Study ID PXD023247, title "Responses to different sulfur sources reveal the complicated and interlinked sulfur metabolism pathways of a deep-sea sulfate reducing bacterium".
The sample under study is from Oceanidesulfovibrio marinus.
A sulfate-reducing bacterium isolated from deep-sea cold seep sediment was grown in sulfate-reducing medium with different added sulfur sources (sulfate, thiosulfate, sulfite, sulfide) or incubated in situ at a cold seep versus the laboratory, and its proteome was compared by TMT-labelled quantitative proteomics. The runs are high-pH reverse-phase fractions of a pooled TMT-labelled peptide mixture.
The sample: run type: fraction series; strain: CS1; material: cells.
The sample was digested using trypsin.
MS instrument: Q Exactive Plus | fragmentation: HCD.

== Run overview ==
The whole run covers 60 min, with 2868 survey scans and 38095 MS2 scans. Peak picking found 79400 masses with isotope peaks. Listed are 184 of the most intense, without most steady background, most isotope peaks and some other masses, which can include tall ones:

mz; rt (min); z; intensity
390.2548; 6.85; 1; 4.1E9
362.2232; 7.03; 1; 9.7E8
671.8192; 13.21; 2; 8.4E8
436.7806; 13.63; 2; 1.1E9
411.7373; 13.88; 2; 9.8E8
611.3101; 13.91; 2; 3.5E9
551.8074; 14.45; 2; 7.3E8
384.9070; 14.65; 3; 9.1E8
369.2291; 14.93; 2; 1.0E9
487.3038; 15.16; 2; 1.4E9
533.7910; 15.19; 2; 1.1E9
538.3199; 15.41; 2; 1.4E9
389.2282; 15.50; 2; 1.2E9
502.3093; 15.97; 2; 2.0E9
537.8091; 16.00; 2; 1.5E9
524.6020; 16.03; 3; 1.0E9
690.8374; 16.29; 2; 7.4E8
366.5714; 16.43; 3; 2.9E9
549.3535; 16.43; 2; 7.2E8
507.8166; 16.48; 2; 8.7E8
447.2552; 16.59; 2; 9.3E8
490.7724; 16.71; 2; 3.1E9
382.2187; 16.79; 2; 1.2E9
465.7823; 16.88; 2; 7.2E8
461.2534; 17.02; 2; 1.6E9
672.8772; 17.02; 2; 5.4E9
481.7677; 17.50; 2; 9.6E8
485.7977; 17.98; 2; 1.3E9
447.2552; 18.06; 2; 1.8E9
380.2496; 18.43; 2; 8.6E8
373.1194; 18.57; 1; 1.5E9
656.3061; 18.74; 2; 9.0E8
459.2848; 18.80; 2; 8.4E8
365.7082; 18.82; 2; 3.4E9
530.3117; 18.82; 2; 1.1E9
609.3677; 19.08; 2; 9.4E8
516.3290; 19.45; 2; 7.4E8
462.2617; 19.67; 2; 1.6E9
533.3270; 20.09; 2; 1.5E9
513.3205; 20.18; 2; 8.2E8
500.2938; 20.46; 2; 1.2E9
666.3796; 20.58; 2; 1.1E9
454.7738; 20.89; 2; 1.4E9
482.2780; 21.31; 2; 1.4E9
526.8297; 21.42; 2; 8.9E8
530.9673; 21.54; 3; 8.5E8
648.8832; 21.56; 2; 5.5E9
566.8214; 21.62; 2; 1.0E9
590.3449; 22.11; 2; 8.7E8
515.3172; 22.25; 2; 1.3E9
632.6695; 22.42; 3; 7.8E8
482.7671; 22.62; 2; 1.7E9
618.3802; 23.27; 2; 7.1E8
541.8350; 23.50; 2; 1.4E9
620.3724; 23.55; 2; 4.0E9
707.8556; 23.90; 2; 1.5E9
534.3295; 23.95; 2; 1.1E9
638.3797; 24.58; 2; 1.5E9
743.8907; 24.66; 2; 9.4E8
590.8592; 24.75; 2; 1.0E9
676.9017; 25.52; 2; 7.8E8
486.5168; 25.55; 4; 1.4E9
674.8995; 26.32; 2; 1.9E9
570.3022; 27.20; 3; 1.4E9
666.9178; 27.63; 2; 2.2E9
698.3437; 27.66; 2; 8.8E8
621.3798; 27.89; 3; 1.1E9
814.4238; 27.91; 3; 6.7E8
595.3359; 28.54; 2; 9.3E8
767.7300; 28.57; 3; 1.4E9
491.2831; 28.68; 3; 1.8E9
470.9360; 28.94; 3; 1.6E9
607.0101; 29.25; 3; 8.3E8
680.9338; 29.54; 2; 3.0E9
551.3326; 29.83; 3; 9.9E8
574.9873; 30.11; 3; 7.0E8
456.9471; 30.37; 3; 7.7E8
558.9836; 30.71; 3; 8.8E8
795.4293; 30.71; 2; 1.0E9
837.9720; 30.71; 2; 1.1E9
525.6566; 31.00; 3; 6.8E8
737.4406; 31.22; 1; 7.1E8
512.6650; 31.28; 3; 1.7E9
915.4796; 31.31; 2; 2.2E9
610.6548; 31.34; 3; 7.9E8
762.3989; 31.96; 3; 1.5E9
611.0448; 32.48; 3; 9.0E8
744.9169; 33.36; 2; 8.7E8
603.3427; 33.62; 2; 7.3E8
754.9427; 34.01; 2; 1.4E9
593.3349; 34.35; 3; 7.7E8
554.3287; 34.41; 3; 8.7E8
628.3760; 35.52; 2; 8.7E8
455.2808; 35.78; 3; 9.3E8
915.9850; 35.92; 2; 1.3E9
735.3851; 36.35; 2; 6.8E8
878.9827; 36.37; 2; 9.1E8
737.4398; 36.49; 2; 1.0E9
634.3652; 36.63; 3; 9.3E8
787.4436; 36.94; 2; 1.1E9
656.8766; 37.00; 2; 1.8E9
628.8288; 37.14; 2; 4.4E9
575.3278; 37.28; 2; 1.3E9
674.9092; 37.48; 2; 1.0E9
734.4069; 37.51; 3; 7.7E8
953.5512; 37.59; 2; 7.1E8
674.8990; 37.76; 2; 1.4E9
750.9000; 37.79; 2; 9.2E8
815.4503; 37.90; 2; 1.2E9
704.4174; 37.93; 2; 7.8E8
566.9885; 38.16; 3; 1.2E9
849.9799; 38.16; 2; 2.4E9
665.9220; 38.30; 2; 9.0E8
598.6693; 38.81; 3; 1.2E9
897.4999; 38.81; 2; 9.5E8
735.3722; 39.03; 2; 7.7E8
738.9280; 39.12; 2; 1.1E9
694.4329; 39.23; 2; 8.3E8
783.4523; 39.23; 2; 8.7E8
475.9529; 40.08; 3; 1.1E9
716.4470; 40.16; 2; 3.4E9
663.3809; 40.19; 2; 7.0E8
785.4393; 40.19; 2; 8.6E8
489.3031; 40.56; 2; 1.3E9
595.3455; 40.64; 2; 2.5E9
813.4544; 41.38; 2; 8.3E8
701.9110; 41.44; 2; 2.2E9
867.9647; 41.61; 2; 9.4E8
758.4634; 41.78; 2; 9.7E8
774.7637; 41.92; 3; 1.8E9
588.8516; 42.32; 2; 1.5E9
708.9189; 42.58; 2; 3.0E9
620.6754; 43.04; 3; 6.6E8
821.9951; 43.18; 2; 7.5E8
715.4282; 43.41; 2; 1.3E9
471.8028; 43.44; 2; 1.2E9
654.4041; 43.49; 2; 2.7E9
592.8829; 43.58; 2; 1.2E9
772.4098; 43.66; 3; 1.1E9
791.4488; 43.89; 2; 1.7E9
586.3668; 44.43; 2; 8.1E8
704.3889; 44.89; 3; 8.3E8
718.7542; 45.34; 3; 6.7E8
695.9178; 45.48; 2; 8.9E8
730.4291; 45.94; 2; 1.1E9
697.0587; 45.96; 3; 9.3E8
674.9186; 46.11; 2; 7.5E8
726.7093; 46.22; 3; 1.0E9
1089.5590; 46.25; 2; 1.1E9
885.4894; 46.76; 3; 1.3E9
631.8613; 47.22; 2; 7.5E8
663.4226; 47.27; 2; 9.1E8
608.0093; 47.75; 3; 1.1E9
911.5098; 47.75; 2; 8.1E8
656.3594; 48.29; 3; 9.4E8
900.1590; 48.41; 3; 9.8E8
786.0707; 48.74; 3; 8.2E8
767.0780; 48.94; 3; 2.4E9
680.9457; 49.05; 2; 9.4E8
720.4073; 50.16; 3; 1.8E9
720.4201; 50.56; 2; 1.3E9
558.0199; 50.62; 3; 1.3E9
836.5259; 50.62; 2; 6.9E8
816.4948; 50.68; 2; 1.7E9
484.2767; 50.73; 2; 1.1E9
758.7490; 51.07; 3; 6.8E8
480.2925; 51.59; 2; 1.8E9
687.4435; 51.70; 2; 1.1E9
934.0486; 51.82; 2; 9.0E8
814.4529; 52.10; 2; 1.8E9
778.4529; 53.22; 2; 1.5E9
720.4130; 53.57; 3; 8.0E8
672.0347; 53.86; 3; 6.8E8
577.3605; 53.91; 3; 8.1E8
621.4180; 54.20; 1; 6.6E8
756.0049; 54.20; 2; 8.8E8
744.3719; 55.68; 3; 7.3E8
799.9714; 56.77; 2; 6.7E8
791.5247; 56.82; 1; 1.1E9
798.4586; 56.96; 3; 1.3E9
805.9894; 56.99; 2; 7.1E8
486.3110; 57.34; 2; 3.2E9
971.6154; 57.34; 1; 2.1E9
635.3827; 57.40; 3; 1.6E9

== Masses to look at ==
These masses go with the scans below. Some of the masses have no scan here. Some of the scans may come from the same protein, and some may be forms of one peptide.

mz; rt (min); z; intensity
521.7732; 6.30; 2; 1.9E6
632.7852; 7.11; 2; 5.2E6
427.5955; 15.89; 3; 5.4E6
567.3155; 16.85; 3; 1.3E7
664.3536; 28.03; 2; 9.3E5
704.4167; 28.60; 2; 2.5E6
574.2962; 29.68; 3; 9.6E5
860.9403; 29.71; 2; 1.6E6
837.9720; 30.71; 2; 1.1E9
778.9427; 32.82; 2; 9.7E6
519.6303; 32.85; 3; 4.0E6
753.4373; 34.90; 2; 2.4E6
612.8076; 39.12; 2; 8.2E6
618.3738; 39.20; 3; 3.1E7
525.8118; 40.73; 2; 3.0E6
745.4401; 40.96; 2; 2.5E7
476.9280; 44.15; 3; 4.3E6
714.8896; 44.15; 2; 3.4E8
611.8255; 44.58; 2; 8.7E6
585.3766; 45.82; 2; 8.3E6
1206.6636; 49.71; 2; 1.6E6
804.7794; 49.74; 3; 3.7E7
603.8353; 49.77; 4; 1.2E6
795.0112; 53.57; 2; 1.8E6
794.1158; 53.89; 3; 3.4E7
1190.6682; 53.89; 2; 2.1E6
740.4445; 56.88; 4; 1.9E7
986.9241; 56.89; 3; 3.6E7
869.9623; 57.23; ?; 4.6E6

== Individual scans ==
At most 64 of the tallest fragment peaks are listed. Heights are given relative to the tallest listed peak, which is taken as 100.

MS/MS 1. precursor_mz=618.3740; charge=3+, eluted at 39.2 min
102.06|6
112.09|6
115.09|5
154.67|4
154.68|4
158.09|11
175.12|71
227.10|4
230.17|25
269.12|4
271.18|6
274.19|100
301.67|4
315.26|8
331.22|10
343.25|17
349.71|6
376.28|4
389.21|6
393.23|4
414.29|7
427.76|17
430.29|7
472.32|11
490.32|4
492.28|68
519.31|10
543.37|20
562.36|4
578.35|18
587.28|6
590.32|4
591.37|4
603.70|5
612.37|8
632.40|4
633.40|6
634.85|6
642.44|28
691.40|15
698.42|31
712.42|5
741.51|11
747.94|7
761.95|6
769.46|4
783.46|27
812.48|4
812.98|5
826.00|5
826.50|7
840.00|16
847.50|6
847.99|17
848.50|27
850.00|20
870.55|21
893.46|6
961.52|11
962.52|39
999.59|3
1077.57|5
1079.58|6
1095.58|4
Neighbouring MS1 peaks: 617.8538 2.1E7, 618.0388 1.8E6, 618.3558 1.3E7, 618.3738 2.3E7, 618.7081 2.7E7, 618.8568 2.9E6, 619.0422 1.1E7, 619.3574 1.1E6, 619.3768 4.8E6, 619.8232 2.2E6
Best hit: [TMT6plex]-TVLVVEERPEIALR
Reliability: almost certain, 99%
Explained peaks: 102.06 [immonium E], 112.09 [immonium R-NH3], 158.09 [y1-NH3], 175.12 [y1], 227.10 [internal PE], 230.17 [cleaved tag], 271.18 [y2-NH3], 331.22 [b1], 349.71 [y6++], 427.76 [y7++], 430.29 [b2], 472.32 [y4], 492.28 [y8++], 543.37 [b3], 578.35 [b8++], 612.37 [prec-H2O+++], 642.44 [b4], 691.40 [b10++], 698.42 [y6], 712.42 [y12++], 741.51 [b5], 747.94 [b11++], 761.95 [y13++], 783.46 [b12++], 840.00 [b13++], 870.55 [b6], 999.59 [b7], 1095.58 [y9-NH3]

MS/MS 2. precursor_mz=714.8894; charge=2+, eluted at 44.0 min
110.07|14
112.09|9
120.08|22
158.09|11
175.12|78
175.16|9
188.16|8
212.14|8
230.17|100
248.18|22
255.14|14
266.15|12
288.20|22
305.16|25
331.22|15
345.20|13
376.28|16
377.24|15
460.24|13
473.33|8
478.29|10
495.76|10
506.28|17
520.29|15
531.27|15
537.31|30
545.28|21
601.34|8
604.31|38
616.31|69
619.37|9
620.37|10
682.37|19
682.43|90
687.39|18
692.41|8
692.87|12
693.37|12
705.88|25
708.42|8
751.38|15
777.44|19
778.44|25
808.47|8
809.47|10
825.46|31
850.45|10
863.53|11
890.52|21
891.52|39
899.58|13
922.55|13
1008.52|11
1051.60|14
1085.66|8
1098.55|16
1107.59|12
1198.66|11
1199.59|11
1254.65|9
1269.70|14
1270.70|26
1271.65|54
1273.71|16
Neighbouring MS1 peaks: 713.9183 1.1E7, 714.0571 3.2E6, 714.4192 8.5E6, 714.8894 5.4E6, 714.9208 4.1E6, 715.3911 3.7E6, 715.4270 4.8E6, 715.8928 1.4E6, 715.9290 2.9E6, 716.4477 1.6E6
Best hit: [TMT6plex]-TTGDFVSAVFR
Reliability: almost certain, 99%
Explained peaks: 112.09 [immonium R-NH3], 120.08 [immonium F], 158.09 [y1-NH3], 175.12 [y1], 230.17 [cleaved tag], 305.16 [y2-NH3], 331.22 [b1], 604.31 [b4], 705.88 [prec-H2O++], 751.38 [b5], 825.46 [y7], 850.45 [b6], 1008.52 [b8], 1098.55 [y10], 1107.59 [b9], 1254.65 [b10]

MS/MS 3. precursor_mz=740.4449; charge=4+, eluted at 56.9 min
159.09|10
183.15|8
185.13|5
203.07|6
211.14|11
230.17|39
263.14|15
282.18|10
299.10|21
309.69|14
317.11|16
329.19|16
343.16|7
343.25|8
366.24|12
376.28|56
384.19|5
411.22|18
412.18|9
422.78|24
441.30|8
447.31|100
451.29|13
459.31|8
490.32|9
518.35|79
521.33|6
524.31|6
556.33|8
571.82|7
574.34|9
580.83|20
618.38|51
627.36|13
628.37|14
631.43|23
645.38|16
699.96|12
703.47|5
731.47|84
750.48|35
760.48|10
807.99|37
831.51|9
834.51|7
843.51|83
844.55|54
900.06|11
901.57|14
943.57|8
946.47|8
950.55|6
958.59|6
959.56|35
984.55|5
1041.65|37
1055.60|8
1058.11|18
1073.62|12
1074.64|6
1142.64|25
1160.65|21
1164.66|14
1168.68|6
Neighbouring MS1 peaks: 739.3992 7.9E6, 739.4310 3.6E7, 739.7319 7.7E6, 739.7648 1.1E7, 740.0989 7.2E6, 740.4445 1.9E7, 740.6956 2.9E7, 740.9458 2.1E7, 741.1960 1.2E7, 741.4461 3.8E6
Best hit: [TMT6plex]-IFQIIGGDSIADTK[TMT6plex]PLAELAAK[TMT6plex]
Reliability: almost certain, 99%
Explained peaks: 183.15 [internal PL-CO], 185.13 [internal IA], 203.07 [internal DS], 211.14 [internal PL], 230.17 [cleaved tag], 282.18 [internal PLA], 317.11 [internal GGDS], 343.16 [internal IGGD], 343.25 [b1], 376.28 [y1], 411.22 [internal PLAE], 441.30 [internal TK[TMT6plex]-H2O], 447.31 [y2], 459.31 [internal TK[TMT6plex]], 490.32 [b2], 518.35 [y3], 521.33 [y8++], 524.31 [internal PLAEL], 556.33 [internal DTK[TMT6plex]-H2O], 574.34 [internal DTK[TMT6plex]], 618.38 [b3], 631.43 [y4], 645.38 [internal ADTK[TMT6plex]], 699.96 [y9++], 703.47 [a4], 731.47 [b4], 750.48 [y10++], 760.48 [y5], 807.99 [y11++], 831.51 [y6], 834.51 [y12-H2O++], 843.51 [y12++], 844.55 [b5], 900.06 [y13++], 901.57 [b6], 943.57 [y14++], 950.55 [b14-H2O++], 958.59 [b7], 959.56 [b14++], 1041.65 [y8], 1058.11 [y17++], 1073.62 [b8], 1142.64 [b9-H2O], 1160.65 [b9], 1164.66 [b18++]

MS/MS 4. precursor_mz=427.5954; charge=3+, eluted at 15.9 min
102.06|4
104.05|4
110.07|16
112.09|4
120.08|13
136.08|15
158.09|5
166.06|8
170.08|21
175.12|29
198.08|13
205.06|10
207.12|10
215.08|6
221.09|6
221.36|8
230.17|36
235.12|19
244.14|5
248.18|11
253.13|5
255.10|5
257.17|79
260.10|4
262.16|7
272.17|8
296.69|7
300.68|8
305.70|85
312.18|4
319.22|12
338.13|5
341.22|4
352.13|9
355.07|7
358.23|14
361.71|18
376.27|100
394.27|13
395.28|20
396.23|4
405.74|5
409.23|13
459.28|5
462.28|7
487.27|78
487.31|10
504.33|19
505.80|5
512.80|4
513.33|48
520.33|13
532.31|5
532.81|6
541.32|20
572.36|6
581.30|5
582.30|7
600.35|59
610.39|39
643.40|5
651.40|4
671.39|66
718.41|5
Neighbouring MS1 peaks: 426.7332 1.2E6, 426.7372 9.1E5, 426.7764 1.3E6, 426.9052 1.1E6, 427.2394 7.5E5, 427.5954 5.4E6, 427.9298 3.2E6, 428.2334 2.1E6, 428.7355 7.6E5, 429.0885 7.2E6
Best hit: [TMT6plex]-QELAPHK[TMT6plex]
Reliability: almost certain, 99%
Explained peaks: 102.06 [immonium E], 110.07 [immonium H], 207.12 [internal PH-CO], 230.17 [cleaved tag], 235.12 [internal PH], 257.17 [y2++], 305.70 [y3++], 341.22 [y4++], 358.23 [b1], 376.27 [y1], 459.28 [a2], 462.28 [y6++], 487.27 [b2], 513.33 [y2], 572.36 [a3], 600.35 [b3], 610.39 [y3], 643.40 [a4], 671.39 [b4]

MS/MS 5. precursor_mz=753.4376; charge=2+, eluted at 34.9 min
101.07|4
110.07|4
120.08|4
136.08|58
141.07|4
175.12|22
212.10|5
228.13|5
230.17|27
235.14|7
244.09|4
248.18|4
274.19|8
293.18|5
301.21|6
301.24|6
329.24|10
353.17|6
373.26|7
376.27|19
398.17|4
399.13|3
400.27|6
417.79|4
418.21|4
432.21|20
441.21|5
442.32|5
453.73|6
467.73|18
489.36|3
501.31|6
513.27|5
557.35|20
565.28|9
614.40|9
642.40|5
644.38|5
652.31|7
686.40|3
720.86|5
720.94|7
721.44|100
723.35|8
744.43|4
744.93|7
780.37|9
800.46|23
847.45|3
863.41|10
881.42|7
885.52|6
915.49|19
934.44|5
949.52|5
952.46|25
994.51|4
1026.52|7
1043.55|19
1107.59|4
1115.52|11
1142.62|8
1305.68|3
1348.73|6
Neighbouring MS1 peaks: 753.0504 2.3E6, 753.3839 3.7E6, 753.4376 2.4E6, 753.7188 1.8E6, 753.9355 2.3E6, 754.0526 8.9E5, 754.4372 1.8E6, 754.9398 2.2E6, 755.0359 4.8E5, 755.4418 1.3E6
Best hit: [TMT6plex]-VLDSPEM[Oxidation]LK[TMT6plex]
Reliability: highly likely, 90%
Explained peaks: 230.17 [cleaved tag], 301.24 [a1], 329.24 [b1], 376.27 [y1], 442.32 [b2], 489.36 [y2], 557.35 [b3], 644.38 [b4], 721.44 [prec-CH4SO++], 744.43 [prec-H2O++], 744.93 [prec-H2O++ isotope], 885.52 [y6-CH4SO], 949.52 [y6]
Likely also present: [TMT6plex]-GYDSAGTAYVQDGELQVVR [z=3] - 175.12 [y1], 274.19 [y2], 373.26 [y3], 501.31 [y4], 565.28 [b3], 614.40 [y5], 652.31 [b4], 723.35 [b5], 780.37 [b6], 800.46 [y7], 881.42 [b7], 915.49 [y8], 952.46 [b8], 1043.55 [y9], 1115.52 [b9], 1142.62 [y10], 1305.68 [y11]

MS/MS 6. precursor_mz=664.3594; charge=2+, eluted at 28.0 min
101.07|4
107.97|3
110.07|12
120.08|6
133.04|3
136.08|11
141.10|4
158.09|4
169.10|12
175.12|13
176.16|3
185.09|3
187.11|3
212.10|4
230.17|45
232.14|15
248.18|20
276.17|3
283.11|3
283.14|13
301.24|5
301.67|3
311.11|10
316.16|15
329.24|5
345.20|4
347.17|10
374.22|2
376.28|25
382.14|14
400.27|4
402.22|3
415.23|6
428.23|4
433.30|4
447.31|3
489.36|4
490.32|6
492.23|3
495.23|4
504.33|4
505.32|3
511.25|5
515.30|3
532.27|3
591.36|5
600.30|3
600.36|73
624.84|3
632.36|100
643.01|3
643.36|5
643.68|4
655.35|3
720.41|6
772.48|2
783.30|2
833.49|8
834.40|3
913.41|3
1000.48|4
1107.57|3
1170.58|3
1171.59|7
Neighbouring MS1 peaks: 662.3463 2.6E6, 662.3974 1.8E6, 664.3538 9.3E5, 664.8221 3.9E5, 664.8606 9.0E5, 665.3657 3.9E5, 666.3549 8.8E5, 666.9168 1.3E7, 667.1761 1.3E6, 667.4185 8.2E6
Best hit: M[Oxidation]YAIIETGGK[TMT6plex]
Reliability: almost certain, 99%
Explained peaks: 136.08 [immonium Y], 230.17 [cleaved tag], 283.11 [a2], 311.11 [b2], 376.28 [y1], 382.14 [b3], 433.30 [y2], 490.32 [y3], 495.23 [b4], 591.36 [y4], 632.36 [prec-CH4SO++], 655.35 [prec-H2O++], 720.41 [y5], 833.49 [y6]

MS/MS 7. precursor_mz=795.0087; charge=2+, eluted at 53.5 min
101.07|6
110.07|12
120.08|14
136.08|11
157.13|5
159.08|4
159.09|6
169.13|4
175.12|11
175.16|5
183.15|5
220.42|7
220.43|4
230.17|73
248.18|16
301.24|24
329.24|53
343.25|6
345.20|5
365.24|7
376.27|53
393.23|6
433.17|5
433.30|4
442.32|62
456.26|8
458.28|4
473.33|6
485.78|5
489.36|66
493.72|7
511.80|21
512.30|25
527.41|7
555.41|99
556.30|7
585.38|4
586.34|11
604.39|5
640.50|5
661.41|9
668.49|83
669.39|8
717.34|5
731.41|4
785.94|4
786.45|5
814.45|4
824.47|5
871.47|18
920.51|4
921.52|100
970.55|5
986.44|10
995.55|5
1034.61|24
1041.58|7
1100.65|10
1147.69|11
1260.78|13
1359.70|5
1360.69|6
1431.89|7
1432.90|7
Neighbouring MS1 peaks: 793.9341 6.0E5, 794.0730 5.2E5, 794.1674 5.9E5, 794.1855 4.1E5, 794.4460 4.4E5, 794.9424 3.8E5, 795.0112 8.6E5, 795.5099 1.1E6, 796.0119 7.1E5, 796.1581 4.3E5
Best hit: [TMT6plex]-VLIIPYGDIK[TMT6plex]
Reliability: almost certain, 99%
Explained peaks: 136.08 [immonium Y], 230.17 [cleaved tag], 301.24 [a1], 329.24 [b1], 376.27 [y1], 433.17 [internal PYGD], 442.32 [b2], 489.36 [y2], 527.41 [a3], 555.41 [b3], 604.39 [y3], 640.50 [a4], 661.41 [y4], 668.49 [b4], 824.47 [y5], 921.52 [y6], 1034.61 [y7], 1100.65 [b8], 1147.69 [y8], 1260.78 [y9]

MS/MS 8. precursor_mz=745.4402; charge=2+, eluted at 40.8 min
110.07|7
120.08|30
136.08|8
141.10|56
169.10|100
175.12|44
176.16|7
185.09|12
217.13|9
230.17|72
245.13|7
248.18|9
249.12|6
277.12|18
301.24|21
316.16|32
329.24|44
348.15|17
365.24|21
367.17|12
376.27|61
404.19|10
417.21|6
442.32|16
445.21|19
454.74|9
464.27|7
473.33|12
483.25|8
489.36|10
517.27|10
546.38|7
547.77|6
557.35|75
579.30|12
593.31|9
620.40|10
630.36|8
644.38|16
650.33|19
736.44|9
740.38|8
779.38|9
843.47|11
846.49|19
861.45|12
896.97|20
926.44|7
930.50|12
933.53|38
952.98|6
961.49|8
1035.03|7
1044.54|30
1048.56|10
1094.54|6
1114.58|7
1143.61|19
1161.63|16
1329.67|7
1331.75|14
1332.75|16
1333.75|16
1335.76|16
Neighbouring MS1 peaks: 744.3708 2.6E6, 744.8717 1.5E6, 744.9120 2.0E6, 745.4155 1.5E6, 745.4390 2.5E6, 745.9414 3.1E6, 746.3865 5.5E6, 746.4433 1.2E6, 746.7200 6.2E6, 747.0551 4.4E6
Against scan 5, the neutral mass is about 15.99 Da lighter. The peaks in common include scan 5's b1, b2, b3, b4, y1 and y2. Shifted by that mass: scan 5's y6 to 933.53.
Best hit: [TMT6plex]-VLDSPEMLK[TMT6plex]
Reliability: almost certain, 99%
Explained peaks: 230.17 [cleaved tag], 301.24 [a1], 329.24 [b1], 376.27 [y1], 442.32 [b2], 489.36 [y2], 557.35 [b3], 620.40 [y3], 644.38 [b4], 736.44 [prec-H2O++], 846.49 [y5], 933.53 [y6], 1048.56 [y7], 1161.63 [y8]

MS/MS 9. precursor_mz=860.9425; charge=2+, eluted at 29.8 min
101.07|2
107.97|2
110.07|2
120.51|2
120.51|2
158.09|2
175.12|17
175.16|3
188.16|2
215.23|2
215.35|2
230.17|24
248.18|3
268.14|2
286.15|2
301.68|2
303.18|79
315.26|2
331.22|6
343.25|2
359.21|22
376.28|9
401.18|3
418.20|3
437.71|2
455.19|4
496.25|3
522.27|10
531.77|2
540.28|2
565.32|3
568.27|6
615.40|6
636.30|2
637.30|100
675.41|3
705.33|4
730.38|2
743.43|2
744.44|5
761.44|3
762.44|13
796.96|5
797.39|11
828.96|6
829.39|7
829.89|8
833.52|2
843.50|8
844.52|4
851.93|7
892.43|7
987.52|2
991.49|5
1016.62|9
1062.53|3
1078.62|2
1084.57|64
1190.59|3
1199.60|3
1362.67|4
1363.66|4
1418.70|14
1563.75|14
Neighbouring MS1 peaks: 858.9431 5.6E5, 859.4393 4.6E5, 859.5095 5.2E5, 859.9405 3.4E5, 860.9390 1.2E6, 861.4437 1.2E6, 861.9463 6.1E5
Best hit: [TMT6plex]-EYDPSAVAQIDGAR
Reliability: almost certain, 99%
Explained peaks: 101.07 [immonium Q], 158.09 [y1-NH3], 175.12 [y1], 230.17 [cleaved tag], 286.15 [y3-NH3], 303.18 [y3], 331.22 [a1], 359.21 [b1], 401.18 [y4-NH3], 418.20 [y4], 522.27 [b2], 637.30 [b3], 730.38 [y7], 851.93 [prec-H2O++], 892.43 [b6], 987.52 [y10], 991.49 [b7], 1062.53 [b8], 1084.57 [y11], 1190.59 [b9], 1199.60 [y12], 1362.67 [y13], 1363.66 [y13 isotope], 1418.70 [b11]

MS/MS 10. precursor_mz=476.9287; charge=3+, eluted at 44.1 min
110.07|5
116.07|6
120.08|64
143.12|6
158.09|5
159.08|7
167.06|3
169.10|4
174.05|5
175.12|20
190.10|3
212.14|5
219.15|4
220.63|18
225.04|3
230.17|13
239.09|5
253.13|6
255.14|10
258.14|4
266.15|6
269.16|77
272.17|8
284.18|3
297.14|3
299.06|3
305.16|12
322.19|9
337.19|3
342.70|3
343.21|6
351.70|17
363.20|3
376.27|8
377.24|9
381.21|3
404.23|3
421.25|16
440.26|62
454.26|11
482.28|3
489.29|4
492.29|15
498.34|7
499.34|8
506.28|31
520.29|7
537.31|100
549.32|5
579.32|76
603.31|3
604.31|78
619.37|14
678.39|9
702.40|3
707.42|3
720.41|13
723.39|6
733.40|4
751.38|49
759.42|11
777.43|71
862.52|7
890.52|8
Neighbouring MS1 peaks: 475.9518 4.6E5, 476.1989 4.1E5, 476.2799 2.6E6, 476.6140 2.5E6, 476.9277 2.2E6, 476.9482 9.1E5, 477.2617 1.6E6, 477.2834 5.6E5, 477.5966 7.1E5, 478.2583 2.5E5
The same neutral mass as scan 2, at another charge and at about the same time. Recurring here: scan 2's b4, b5 and y1.
Best hit: [TMT6plex]-TTGDFVSAVFR
Reliability: almost certain, 99%
Explained peaks: 120.08 [immonium F], 158.09 [y1-NH3], 175.12 [y1], 230.17 [cleaved tag], 258.14 [internal VSA], 305.16 [y2-NH3], 322.19 [y2], 404.23 [y3-NH3], 421.25 [y3], 489.29 [b3], 492.29 [y4], 579.32 [y5], 604.31 [b4], 678.39 [y6], 723.39 [a5], 751.38 [b5]

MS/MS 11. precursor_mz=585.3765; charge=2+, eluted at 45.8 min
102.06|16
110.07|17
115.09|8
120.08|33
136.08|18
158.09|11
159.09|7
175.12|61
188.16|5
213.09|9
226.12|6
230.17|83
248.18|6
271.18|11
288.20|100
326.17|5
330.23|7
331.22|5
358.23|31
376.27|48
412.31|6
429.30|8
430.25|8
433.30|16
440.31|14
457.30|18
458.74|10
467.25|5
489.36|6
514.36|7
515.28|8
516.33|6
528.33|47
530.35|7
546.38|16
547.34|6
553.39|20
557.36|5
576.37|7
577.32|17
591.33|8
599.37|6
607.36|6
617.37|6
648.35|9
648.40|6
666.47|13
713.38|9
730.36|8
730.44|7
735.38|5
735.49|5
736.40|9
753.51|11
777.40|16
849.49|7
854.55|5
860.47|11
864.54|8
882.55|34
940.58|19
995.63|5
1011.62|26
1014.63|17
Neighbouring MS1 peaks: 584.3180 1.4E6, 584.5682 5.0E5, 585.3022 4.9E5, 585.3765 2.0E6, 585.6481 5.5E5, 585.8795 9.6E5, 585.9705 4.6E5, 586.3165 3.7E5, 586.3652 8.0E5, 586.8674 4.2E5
Best hit: [TMT6plex]-PIILSELR
Reliability: almost certain, 99%
Explained peaks: 102.06 [immonium E], 158.09 [y1-NH3], 175.12 [y1], 230.17 [cleaved tag], 271.18 [y2-NH3], 288.20 [y2], 412.31 [a2], 440.31 [b2], 553.39 [b3], 576.37 [prec-H2O++], 666.47 [b4], 735.49 [b5-H2O], 753.51 [b5], 854.55 [a6], 864.54 [b6-H2O], 882.55 [b6], 995.63 [b7]

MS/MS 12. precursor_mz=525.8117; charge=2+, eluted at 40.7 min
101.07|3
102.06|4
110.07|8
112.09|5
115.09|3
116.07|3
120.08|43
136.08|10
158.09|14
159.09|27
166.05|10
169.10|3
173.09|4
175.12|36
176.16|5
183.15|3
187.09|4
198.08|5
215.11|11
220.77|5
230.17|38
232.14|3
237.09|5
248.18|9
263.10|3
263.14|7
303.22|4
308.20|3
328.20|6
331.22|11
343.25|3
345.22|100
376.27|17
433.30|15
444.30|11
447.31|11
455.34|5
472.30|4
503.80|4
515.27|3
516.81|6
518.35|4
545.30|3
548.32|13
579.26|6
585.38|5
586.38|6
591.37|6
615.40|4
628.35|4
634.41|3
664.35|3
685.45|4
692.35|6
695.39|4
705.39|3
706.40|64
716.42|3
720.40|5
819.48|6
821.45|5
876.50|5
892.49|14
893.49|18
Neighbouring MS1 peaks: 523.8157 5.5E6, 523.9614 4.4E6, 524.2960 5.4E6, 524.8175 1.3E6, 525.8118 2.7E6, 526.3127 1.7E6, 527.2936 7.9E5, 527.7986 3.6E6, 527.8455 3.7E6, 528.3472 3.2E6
Best hit: [TMT6plex]-TLFDLGR
Reliability: almost certain, 98%
Explained peaks: 112.09 [immonium R-NH3], 120.08 [immonium F], 158.09 [y1-NH3], 175.12 [y1], 215.11 [y2-NH3], 230.17 [cleaved tag], 232.14 [y2], 263.10 [internal FD], 303.22 [a1], 328.20 [y3-NH3], 331.22 [b1], 345.22 [y3], 444.30 [b2], 516.81 [prec-H2O++], 591.37 [b3], 706.40 [b4], 720.40 [y6], 819.48 [b5], 876.50 [b6]

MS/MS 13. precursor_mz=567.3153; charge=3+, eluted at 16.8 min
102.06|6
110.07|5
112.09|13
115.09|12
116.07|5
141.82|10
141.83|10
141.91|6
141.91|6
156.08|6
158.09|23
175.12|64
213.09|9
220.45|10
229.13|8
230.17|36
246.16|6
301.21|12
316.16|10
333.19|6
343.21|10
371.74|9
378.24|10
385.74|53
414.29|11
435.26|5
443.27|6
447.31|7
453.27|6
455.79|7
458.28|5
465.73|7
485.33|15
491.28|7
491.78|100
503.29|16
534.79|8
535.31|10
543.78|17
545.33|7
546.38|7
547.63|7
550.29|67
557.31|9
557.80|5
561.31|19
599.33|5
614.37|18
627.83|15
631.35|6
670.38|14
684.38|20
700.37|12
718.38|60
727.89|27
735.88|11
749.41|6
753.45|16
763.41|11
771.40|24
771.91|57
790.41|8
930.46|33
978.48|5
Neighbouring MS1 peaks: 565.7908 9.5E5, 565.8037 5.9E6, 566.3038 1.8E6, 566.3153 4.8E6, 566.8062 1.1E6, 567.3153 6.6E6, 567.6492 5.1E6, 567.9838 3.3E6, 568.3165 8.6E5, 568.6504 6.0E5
Best hit: [TMT6plex]-AIAERPDSQGLSAR
Reliability: almost certain, 99%
Explained peaks: 102.06 [immonium E], 112.09 [immonium R-NH3], 158.09 [y1-NH3], 175.12 [y1], 213.09 [internal PD], 229.13 [y2-NH3], 230.17 [cleaved tag], 246.16 [y2], 301.21 [b1], 316.16 [y3-NH3], 333.19 [y3], 385.74 [b5++], 414.29 [b2], 465.73 [y9++], 485.33 [b3], 491.78 [b7++], 503.29 [y5], 543.78 [y10++], 561.31 [prec-H2O+++], 599.33 [b9++], 614.37 [b4], 627.83 [b10++], 631.35 [y6], 684.38 [b11++], 700.37 [y13++], 718.38 [y7], 727.89 [b12++], 753.45 [b5-NH3], 763.41 [b13++], 930.46 [y9]

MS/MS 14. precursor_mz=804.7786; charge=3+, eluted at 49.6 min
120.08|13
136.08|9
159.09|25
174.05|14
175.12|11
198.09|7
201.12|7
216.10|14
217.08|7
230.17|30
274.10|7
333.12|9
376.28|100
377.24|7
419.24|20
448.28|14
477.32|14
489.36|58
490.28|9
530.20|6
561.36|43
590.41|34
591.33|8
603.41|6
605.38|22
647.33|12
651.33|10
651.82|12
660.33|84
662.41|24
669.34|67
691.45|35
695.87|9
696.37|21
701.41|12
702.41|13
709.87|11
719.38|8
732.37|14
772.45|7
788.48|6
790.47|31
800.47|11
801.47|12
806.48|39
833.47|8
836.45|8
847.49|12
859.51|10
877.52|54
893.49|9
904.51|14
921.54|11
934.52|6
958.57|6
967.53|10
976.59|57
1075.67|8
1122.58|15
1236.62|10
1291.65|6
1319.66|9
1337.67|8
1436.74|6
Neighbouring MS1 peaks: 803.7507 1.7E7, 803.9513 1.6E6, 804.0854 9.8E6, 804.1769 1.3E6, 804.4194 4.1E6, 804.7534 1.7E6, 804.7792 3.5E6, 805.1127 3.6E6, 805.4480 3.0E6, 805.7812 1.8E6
Best hit: [TMT6plex]-FAITQGGW[Dioxidation]NTVVADTTLK[TMT6plex]
Reliability: highly likely, 90%
Explained peaks: 120.08 [immonium F], 159.09 [immonium W], 198.09 [internal NT-H2O], 201.12 [internal TV], 216.10 [internal NT], 217.08 [internal DT], 230.17 [cleaved tag], 333.12 [internal W[Dioxidation]N], 376.28 [y1], 377.24 [b1], 448.28 [b2], 489.36 [y2], 561.36 [b3], 590.41 [y3], 662.41 [b4], 691.45 [y4], 772.45 [b5-H2O], 788.48 [y5-H2O], 790.47 [b5], 806.48 [y5], 847.49 [b6], 859.51 [y6-H2O], 877.52 [y6], 904.51 [b7], 958.57 [y7-H2O], 976.59 [y7], 1122.58 [b8], 1236.62 [b9], 1319.66 [b10-H2O], 1337.67 [b10], 1436.74 [b11]

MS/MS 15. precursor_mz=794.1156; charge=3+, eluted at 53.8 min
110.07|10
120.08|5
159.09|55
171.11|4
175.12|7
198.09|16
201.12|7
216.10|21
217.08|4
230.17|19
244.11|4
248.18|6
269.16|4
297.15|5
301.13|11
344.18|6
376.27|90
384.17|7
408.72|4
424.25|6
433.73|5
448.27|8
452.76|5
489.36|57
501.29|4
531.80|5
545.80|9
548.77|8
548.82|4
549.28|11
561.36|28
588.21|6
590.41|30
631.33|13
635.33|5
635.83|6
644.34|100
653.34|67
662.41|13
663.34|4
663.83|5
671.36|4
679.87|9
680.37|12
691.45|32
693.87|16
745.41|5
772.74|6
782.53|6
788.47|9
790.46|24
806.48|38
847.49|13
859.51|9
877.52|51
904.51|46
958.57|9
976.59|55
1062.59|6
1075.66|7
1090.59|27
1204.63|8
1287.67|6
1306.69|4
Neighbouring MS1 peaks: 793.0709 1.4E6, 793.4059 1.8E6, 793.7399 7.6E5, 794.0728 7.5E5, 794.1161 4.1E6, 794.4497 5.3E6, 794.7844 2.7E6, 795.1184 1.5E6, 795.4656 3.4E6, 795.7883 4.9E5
Compared with scan 14, the neutral mass is about 31.99 Da lighter. Shared peaks include scan 14's b7, y1, y2, y3, y4, y5, y6 and y7. Moved by the same mass: that scan's b8 to 1090.59, b9 to 1204.63.
Best hit: [TMT6plex]-FAITQGGWNTVVADTTLK[TMT6plex]
Reliability: almost certain, 99%
Explained peaks: 120.08 [immonium F], 159.09 [immonium W], 171.11 [internal VA], 198.09 [internal NT-H2O], 201.12 [internal TV], 216.10 [internal NT], 217.08 [internal DT], 230.17 [cleaved tag], 244.11 [internal GW], 301.13 [internal WN], 376.27 [y1], 448.27 [b2], 489.36 [y2], 561.36 [b3], 590.41 [y3], 662.41 [b4], 691.45 [y4], 788.47 [y5-H2O], 790.46 [b5], 806.48 [y5], 847.49 [b6], 859.51 [y6-H2O], 877.52 [y6], 904.51 [b7], 958.57 [y7-H2O], 976.59 [y7], 1062.59 [a8], 1075.66 [y8], 1090.59 [b8], 1204.63 [b9], 1287.67 [b10-H2O]

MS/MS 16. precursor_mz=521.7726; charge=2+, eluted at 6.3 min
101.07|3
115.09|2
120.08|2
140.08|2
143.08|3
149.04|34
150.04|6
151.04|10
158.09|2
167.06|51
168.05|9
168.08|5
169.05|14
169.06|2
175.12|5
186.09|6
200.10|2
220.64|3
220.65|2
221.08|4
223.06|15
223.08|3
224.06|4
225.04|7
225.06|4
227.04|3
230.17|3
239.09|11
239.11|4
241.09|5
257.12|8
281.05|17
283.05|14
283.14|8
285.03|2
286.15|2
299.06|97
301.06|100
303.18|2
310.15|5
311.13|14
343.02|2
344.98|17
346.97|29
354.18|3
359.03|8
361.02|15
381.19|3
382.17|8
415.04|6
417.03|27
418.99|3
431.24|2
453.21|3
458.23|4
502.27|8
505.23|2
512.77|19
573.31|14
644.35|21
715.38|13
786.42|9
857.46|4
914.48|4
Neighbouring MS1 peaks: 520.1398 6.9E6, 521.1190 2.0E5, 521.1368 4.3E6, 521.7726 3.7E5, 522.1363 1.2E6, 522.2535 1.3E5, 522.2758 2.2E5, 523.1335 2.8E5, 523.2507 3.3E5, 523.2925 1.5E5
Best hit: QGAAAAAAQQR
Reliability: almost certain, 99%
Explained peaks: 101.07 [a1], 158.09 [a2], 168.08 [b2-H2O], 169.06 [b2-NH3], 175.12 [y1], 186.09 [b2], 200.10 [internal GAA], 239.11 [b3-H2O], 257.12 [b3], 286.15 [y2-NH3], 303.18 [y2], 310.15 [b4-H2O], 311.13 [b4-NH3], 381.19 [b5-H2O], 382.17 [b5-NH3], 431.24 [y3], 453.21 [b6-NH3], 502.27 [y4], 512.77 [prec-H2O++], 573.31 [y5], 644.35 [y6], 715.38 [y7], 786.42 [y8], 857.46 [y9], 914.48 [y10]

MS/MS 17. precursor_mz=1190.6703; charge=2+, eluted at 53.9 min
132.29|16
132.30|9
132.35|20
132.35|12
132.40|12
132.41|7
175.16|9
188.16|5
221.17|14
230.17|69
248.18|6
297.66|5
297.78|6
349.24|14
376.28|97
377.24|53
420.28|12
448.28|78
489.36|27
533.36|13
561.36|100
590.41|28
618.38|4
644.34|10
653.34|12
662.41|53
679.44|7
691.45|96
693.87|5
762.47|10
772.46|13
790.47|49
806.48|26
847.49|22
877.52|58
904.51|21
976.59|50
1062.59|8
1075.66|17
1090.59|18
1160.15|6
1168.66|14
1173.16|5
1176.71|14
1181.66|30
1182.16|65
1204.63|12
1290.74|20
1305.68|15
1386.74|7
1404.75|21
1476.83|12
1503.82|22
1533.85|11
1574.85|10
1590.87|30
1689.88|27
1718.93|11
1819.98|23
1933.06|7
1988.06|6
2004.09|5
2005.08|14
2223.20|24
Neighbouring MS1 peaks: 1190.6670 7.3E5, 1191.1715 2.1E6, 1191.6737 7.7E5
The same neutral mass as scan 15, in a different charge state and at about the same time. The peaks in common include scan 15's y1, y2, y3, y4, y5, y6, y7 and y8.
Best hit: [TMT6plex]-FAITQGGWNTVVADTTLK[TMT6plex]
Reliability: almost certain, 99%
Explained peaks: 230.17 [cleaved tag], 349.24 [a1], 376.28 [y1], 377.24 [b1], 420.28 [a2], 448.28 [b2], 489.36 [y2], 533.36 [a3], 561.36 [b3], 590.41 [y3], 662.41 [b4], 691.45 [y4], 762.47 [a5], 772.46 [b5-H2O], 790.47 [b5], 806.48 [y5], 847.49 [b6], 877.52 [y6], 904.51 [b7], 976.59 [y7], 1062.59 [a8], 1075.66 [y8], 1090.59 [b8], 1176.71 [y9], 1181.66 [prec-H2O++], 1182.16 [prec-NH3++], 1204.63 [b9], 1290.74 [y10], 1305.68 [b10], 1386.74 [b11-H2O], 1404.75 [b11], 1476.83 [y11], 1503.82 [b12], 1533.85 [y12], 1574.85 [b13], 1590.87 [y13], 1689.88 [b14], 1718.93 [y14], 1819.98 [y15], 1933.06 [y16], 2004.09 [y17]

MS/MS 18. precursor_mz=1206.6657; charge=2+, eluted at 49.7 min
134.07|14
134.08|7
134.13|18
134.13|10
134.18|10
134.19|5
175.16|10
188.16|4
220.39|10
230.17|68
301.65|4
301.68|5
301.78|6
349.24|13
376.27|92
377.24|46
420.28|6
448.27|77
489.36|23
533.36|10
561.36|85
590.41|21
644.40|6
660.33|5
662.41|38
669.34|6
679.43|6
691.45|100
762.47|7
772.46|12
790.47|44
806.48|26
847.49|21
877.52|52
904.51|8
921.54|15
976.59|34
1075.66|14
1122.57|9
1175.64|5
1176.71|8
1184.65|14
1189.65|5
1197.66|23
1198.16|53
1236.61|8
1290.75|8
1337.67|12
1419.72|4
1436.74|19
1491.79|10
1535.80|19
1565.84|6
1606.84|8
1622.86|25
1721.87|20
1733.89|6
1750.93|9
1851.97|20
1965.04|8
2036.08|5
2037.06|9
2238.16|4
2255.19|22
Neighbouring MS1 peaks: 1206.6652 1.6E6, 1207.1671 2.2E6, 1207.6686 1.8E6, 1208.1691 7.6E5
Same neutral mass as scan 14, in a different charge state and at about the same time. Recurring here: that scan's b11, y1, y2, y3, y4, y5, y6 and y7.
Best hit: [TMT6plex]-FAITQGGW[Dioxidation]NTVVADTTLK[TMT6plex]
Reliability: highly likely, 90%
Explained peaks: 230.17 [cleaved tag], 349.24 [a1], 376.27 [y1], 377.24 [b1], 420.28 [a2], 448.27 [b2], 489.36 [y2], 533.36 [a3], 561.36 [b3], 590.41 [y3], 644.40 [b4-H2O], 662.41 [b4], 691.45 [y4], 762.47 [a5], 772.46 [b5-H2O], 790.47 [b5], 806.48 [y5], 847.49 [b6], 877.52 [y6], 904.51 [b7], 976.59 [y7], 1075.66 [y8], 1122.57 [b8], 1176.71 [y9], 1197.66 [prec-H2O++], 1198.16 [prec-NH3++], 1236.61 [b9], 1290.75 [y10], 1337.67 [b10], 1419.72 [b11-NH3], 1436.74 [b11], 1491.79 [y11-NH3], 1535.80 [b12], 1565.84 [y12], 1606.84 [b13], 1622.86 [y13], 1721.87 [b14], 1733.89 [y14-NH3], 1750.93 [y14], 1851.97 [y15], 1965.04 [y16], 2036.08 [y17], 2037.06 [b17]

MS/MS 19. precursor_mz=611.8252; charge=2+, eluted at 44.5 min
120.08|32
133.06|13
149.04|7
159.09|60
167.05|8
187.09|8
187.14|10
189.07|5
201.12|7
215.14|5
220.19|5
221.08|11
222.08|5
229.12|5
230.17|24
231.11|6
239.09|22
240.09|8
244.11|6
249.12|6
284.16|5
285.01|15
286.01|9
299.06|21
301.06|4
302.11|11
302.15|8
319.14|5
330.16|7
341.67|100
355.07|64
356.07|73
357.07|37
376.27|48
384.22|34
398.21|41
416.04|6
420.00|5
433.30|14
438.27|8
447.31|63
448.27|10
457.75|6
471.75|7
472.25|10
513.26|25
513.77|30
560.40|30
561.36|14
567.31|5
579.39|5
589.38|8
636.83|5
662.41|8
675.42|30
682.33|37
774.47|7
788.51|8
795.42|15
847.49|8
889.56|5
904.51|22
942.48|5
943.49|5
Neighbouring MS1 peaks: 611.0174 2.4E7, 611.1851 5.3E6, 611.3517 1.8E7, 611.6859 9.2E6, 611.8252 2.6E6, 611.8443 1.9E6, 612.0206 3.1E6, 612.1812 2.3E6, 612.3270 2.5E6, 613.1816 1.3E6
Against scan 15, this peptide measures about 1157.69 Da lighter. The peaks in common include that scan's b2, b3, b4, b6 and b7.
Best hit: [TMT6plex]-FAITQGGWN
Reliability: more likely than not, 75%
Explained peaks: 120.08 [immonium F], 133.06 [y1], 159.09 [immonium W], 230.17 [cleaved tag], 302.11 [y2-NH3], 319.14 [y2], 448.27 [b2], 561.36 [b3], 662.41 [b4], 847.49 [b6], 904.51 [b7]

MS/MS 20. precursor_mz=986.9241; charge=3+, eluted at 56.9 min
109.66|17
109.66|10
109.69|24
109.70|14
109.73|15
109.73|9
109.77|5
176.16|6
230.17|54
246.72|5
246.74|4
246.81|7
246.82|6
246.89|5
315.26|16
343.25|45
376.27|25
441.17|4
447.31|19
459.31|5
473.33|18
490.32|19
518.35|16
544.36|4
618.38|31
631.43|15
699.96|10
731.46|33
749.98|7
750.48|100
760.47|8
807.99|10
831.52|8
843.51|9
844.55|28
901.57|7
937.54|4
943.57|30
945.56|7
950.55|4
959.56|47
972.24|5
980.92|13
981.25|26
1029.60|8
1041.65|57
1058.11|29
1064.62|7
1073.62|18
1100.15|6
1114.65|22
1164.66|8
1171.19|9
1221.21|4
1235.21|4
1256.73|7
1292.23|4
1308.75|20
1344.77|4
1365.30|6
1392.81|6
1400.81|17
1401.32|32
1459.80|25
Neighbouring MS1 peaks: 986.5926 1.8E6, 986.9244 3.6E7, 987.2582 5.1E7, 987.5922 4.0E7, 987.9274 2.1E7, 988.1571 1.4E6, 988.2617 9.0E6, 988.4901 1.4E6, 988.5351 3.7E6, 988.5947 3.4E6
The same neutral mass as scan 3, at another charge and at about the same time. The peaks in common include scan 3's y6, y8, y9++, y10++, y11++, y12++, y14++ and y17++.
Best hit: [TMT6plex]-IFQIIGGDSIADTK[TMT6plex]PLAELAAK[TMT6plex]
Reliability: almost certain, 99%
Explained peaks: 230.17 [cleaved tag], 315.26 [a1], 343.25 [b1], 376.27 [y1], 447.31 [y2], 459.31 [internal TK[TMT6plex]], 490.32 [b2], 518.35 [y3], 618.38 [b3], 631.43 [y4], 699.96 [y9++], 731.46 [b4], 750.48 [y10++], 760.47 [y5], 807.99 [y11++], 831.52 [y6], 843.51 [y12++], 844.55 [b5], 901.57 [b6], 943.57 [y14++], 950.55 [b14-H2O++], 959.56 [b14++], 980.92 [prec-H2O+++], 981.25 [prec-NH3+++], 1029.60 [y16++], 1041.65 [y8], 1058.11 [y17++], 1064.62 [b16++], 1073.62 [b8], 1100.15 [b17++], 1114.65 [y18++], 1164.66 [b18++], 1171.19 [y19++], 1221.21 [b19++], 1235.21 [y20++], 1256.73 [b20++], 1292.23 [b21++], 1308.75 [y21++], 1344.77 [b11], 1459.80 [b12]

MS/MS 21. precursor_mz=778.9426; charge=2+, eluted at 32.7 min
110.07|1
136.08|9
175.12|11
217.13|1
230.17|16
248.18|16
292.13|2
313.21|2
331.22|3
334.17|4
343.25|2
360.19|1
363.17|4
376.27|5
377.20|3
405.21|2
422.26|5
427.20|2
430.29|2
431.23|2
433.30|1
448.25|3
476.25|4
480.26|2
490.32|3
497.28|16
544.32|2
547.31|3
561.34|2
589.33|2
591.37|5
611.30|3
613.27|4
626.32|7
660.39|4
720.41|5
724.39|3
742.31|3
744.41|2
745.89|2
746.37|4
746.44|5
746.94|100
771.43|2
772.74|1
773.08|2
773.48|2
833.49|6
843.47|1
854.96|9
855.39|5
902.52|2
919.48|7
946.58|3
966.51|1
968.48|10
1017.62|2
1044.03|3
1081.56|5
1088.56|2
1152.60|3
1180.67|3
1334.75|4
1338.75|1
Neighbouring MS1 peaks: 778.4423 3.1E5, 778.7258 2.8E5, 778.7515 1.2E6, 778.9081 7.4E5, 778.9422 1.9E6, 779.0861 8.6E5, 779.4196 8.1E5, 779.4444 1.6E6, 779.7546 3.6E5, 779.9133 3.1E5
Against scan 6, the neutral mass is about 229.17 Da heavier. Recurring here: scan 6's y1, y2, y3, y4, y5 and y6. Moved by the same mass: that scan's b3 to 611.30, b4 to 724.39.
Best hit: [TMT6plex]-M[Oxidation]YAIIETGGK[TMT6plex]
Reliability: highly likely, 90%
Explained peaks: 136.08 [immonium Y], 230.17 [cleaved tag], 376.27 [y1], 377.20 [b1], 433.30 [y2], 490.32 [y3], 547.31 [b3-CH4SO], 591.37 [y4], 611.30 [b3], 660.39 [b4-CH4SO], 720.41 [y5], 724.39 [b4], 746.94 [prec-CH4SO++], 773.48 [b5-CH4SO], 833.49 [y6], 902.52 [b6-CH4SO], 946.58 [y7], 966.51 [b6], 1180.67 [y9]

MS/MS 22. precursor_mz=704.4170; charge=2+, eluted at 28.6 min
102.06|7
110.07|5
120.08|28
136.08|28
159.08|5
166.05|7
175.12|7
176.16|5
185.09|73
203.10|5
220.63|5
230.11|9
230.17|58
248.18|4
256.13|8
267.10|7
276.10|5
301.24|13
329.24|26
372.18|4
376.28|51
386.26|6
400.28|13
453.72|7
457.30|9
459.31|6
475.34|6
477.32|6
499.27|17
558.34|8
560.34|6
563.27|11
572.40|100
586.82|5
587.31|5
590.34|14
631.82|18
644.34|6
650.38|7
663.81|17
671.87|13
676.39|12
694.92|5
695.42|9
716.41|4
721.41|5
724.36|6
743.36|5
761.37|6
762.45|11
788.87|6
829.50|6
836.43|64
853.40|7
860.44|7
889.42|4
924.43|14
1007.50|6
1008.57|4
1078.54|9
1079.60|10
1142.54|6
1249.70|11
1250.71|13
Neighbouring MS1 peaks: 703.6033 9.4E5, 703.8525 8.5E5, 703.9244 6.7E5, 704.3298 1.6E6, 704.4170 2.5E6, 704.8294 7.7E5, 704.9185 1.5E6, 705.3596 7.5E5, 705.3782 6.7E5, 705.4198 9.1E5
Best hit: [TMT6plex]-VAGTYDPVK[TMT6plex]
Reliability: almost certain, 99%
Explained peaks: 136.08 [immonium Y], 230.11 [internal AGT], 230.17 [cleaved tag], 301.24 [a1], 329.24 [b1], 376.28 [y1], 400.28 [b2], 457.30 [b3], 475.34 [y2], 558.34 [b4], 572.40 [y3], 721.41 [b5], 836.43 [b6], 1079.60 [y8]

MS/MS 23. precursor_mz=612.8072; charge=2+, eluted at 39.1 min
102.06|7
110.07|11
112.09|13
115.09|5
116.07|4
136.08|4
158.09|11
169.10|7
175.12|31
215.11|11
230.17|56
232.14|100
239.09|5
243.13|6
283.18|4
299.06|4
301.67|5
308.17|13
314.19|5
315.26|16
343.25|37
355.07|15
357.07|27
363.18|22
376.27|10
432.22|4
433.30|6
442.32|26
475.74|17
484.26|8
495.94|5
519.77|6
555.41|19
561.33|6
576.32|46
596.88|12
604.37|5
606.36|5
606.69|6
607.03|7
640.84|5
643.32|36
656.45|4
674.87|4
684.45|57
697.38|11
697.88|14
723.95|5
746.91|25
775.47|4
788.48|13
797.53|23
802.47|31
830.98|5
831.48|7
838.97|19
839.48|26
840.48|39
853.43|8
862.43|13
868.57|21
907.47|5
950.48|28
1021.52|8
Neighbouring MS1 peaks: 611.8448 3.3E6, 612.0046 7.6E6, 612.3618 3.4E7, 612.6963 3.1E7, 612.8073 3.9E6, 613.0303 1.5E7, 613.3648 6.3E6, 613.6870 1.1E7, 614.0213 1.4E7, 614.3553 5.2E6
Best hit: [TMT6plex]-SMIWDMGR
Reliability: highly likely, 95%
Explained peaks: 112.09 [immonium R-NH3], 158.09 [y1-NH3], 175.12 [y1], 215.11 [y2-NH3], 230.17 [cleaved tag], 232.14 [y2], 363.18 [y3], 561.33 [b3], 862.43 [b5]
Likely also present: [TMT6plex]-LVLELAPARPNAEGR [z=3] - 432.22 [y4], 442.32 [b2], 555.41 [b3], 643.32 [y6], 684.45 [b4], 797.53 [b5], 868.57 [b6]

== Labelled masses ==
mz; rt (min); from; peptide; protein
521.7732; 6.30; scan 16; QGAAAAAAQQR; Mechanosensitive ion channel (A0ABX6NHK5)
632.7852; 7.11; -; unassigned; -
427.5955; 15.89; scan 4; [TMT6plex]-QELAPHK[TMT6plex]; Response regulator transcription factor (A0ABX6NJY2)
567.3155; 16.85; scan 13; [TMT6plex]-AIAERPDSQGLSAR; Mechanosensitive ion channel (A0ABX6NHK5)
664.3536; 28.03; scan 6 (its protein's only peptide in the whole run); M[Oxidation]YAIIETGGK[TMT6plex]; rplU (rests on one peptide)
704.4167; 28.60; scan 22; [TMT6plex]-VAGTYDPVK[TMT6plex]; PNPLA domain-containing protein (A0ABX6NDT2)
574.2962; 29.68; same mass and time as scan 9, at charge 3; [TMT6plex]-EYDPSAVAQIDGAR; DUF1214 domain-containing protein (A0ABX6NKZ0)
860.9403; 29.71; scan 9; [TMT6plex]-EYDPSAVAQIDGAR; DUF1214 domain-containing protein (A0ABX6NKZ0)
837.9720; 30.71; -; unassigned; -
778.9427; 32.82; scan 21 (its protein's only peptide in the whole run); [TMT6plex]-M[Oxidation]YAIIETGGK[TMT6plex]; rplU (rests on one peptide)
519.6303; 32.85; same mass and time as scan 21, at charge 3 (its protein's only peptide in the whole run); [TMT6plex]-M[Oxidation]YAIIETGGK[TMT6plex]; rplU (rests on one peptide)
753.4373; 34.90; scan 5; [TMT6plex]-VLDSPEM[Oxidation]LK[TMT6plex]; Uncharacterized protein (A0A6P1ZQ90)
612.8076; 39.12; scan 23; [TMT6plex]-SMIWDMGR; PNPLA domain-containing protein (A0ABX6NDT2)
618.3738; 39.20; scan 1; [TMT6plex]-TVLVVEERPEIALR; Response regulator transcription factor (A0ABX6NJY2)
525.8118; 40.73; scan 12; [TMT6plex]-TLFDLGR; PNPLA domain-containing protein (A0ABX6NDT2)
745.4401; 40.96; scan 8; [TMT6plex]-VLDSPEMLK[TMT6plex]; Uncharacterized protein (A0A6P1ZQ90)
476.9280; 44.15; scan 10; [TMT6plex]-TTGDFVSAVFR; DUF1214 domain-containing protein (A0ABX6NKZ0)
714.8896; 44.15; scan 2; [TMT6plex]-TTGDFVSAVFR; DUF1214 domain-containing protein (A0ABX6NKZ0)
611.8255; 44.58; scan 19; [TMT6plex]-FAITQGGWN (uncertain); DUF1214 domain-containing protein (A0ABX6NKZ0), if the peptide is right
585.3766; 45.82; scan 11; [TMT6plex]-PIILSELR; Uncharacterized protein (A0A6P1ZQ90)
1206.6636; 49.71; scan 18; [TMT6plex]-FAITQGGW[Dioxidation]NTVVADTTLK[TMT6plex]; DUF1214 domain-containing protein (A0ABX6NKZ0)
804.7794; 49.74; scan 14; [TMT6plex]-FAITQGGW[Dioxidation]NTVVADTTLK[TMT6plex]; DUF1214 domain-containing protein (A0ABX6NKZ0)
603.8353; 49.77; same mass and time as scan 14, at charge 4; [TMT6plex]-FAITQGGW[Dioxidation]NTVVADTTLK[TMT6plex]; DUF1214 domain-containing protein (A0ABX6NKZ0)
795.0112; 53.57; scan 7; [TMT6plex]-VLIIPYGDIK[TMT6plex]; Mechanosensitive ion channel (A0ABX6NHK5)
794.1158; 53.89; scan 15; [TMT6plex]-FAITQGGWNTVVADTTLK[TMT6plex]; DUF1214 domain-containing protein (A0ABX6NKZ0)
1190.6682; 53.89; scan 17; [TMT6plex]-FAITQGGWNTVVADTTLK[TMT6plex]; DUF1214 domain-containing protein (A0ABX6NKZ0)
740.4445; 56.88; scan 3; [TMT6plex]-IFQIIGGDSIADTK[TMT6plex]PLAELAAK[TMT6plex]; PNPLA domain-containing protein (A0ABX6NDT2)
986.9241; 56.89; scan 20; [TMT6plex]-IFQIIGGDSIADTK[TMT6plex]PLAELAAK[TMT6plex]; PNPLA domain-containing protein (A0ABX6NDT2)
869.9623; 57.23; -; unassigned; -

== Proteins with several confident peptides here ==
- Scans 1 and 4: 2 peptides of Response regulator transcription factor (E8L03_19590, A0ABX6NJY2). These scans cover residues 130-143 and 146-152 of its 355 residues.
- Scans 2, 9, 10, 14, 15, 17 and 18: 3 peptides of DUF1214 domain-containing protein (E8L03_07225, A0ABX6NKZ0). These scans cover residues 8-25, 117-127 and 221-234 of its 415 residues. Scan 19 may belong here too.
- Scans 3, 12, 20, 22 and 23: 4 peptides of PNPLA domain-containing protein (E8L03_05415, A0ABX6NDT2). These scans cover residues 166-187, 219-226, 312-320 and 381-387 of its 405 residues.
- Scans 5, 8 and 11: 2 peptides of Uncharacterized protein (DQK91_01790, A0A6P1ZQ90). These scans cover residues 96-104 and 120-127 of its 134 residues.
- Scans 7, 13 and 16: 3 peptides of Mechanosensitive ion channel (E8L03_12145, A0ABX6NHK5). These scans cover residues 360-373, 670-679 and 801-811 of its 820 residues.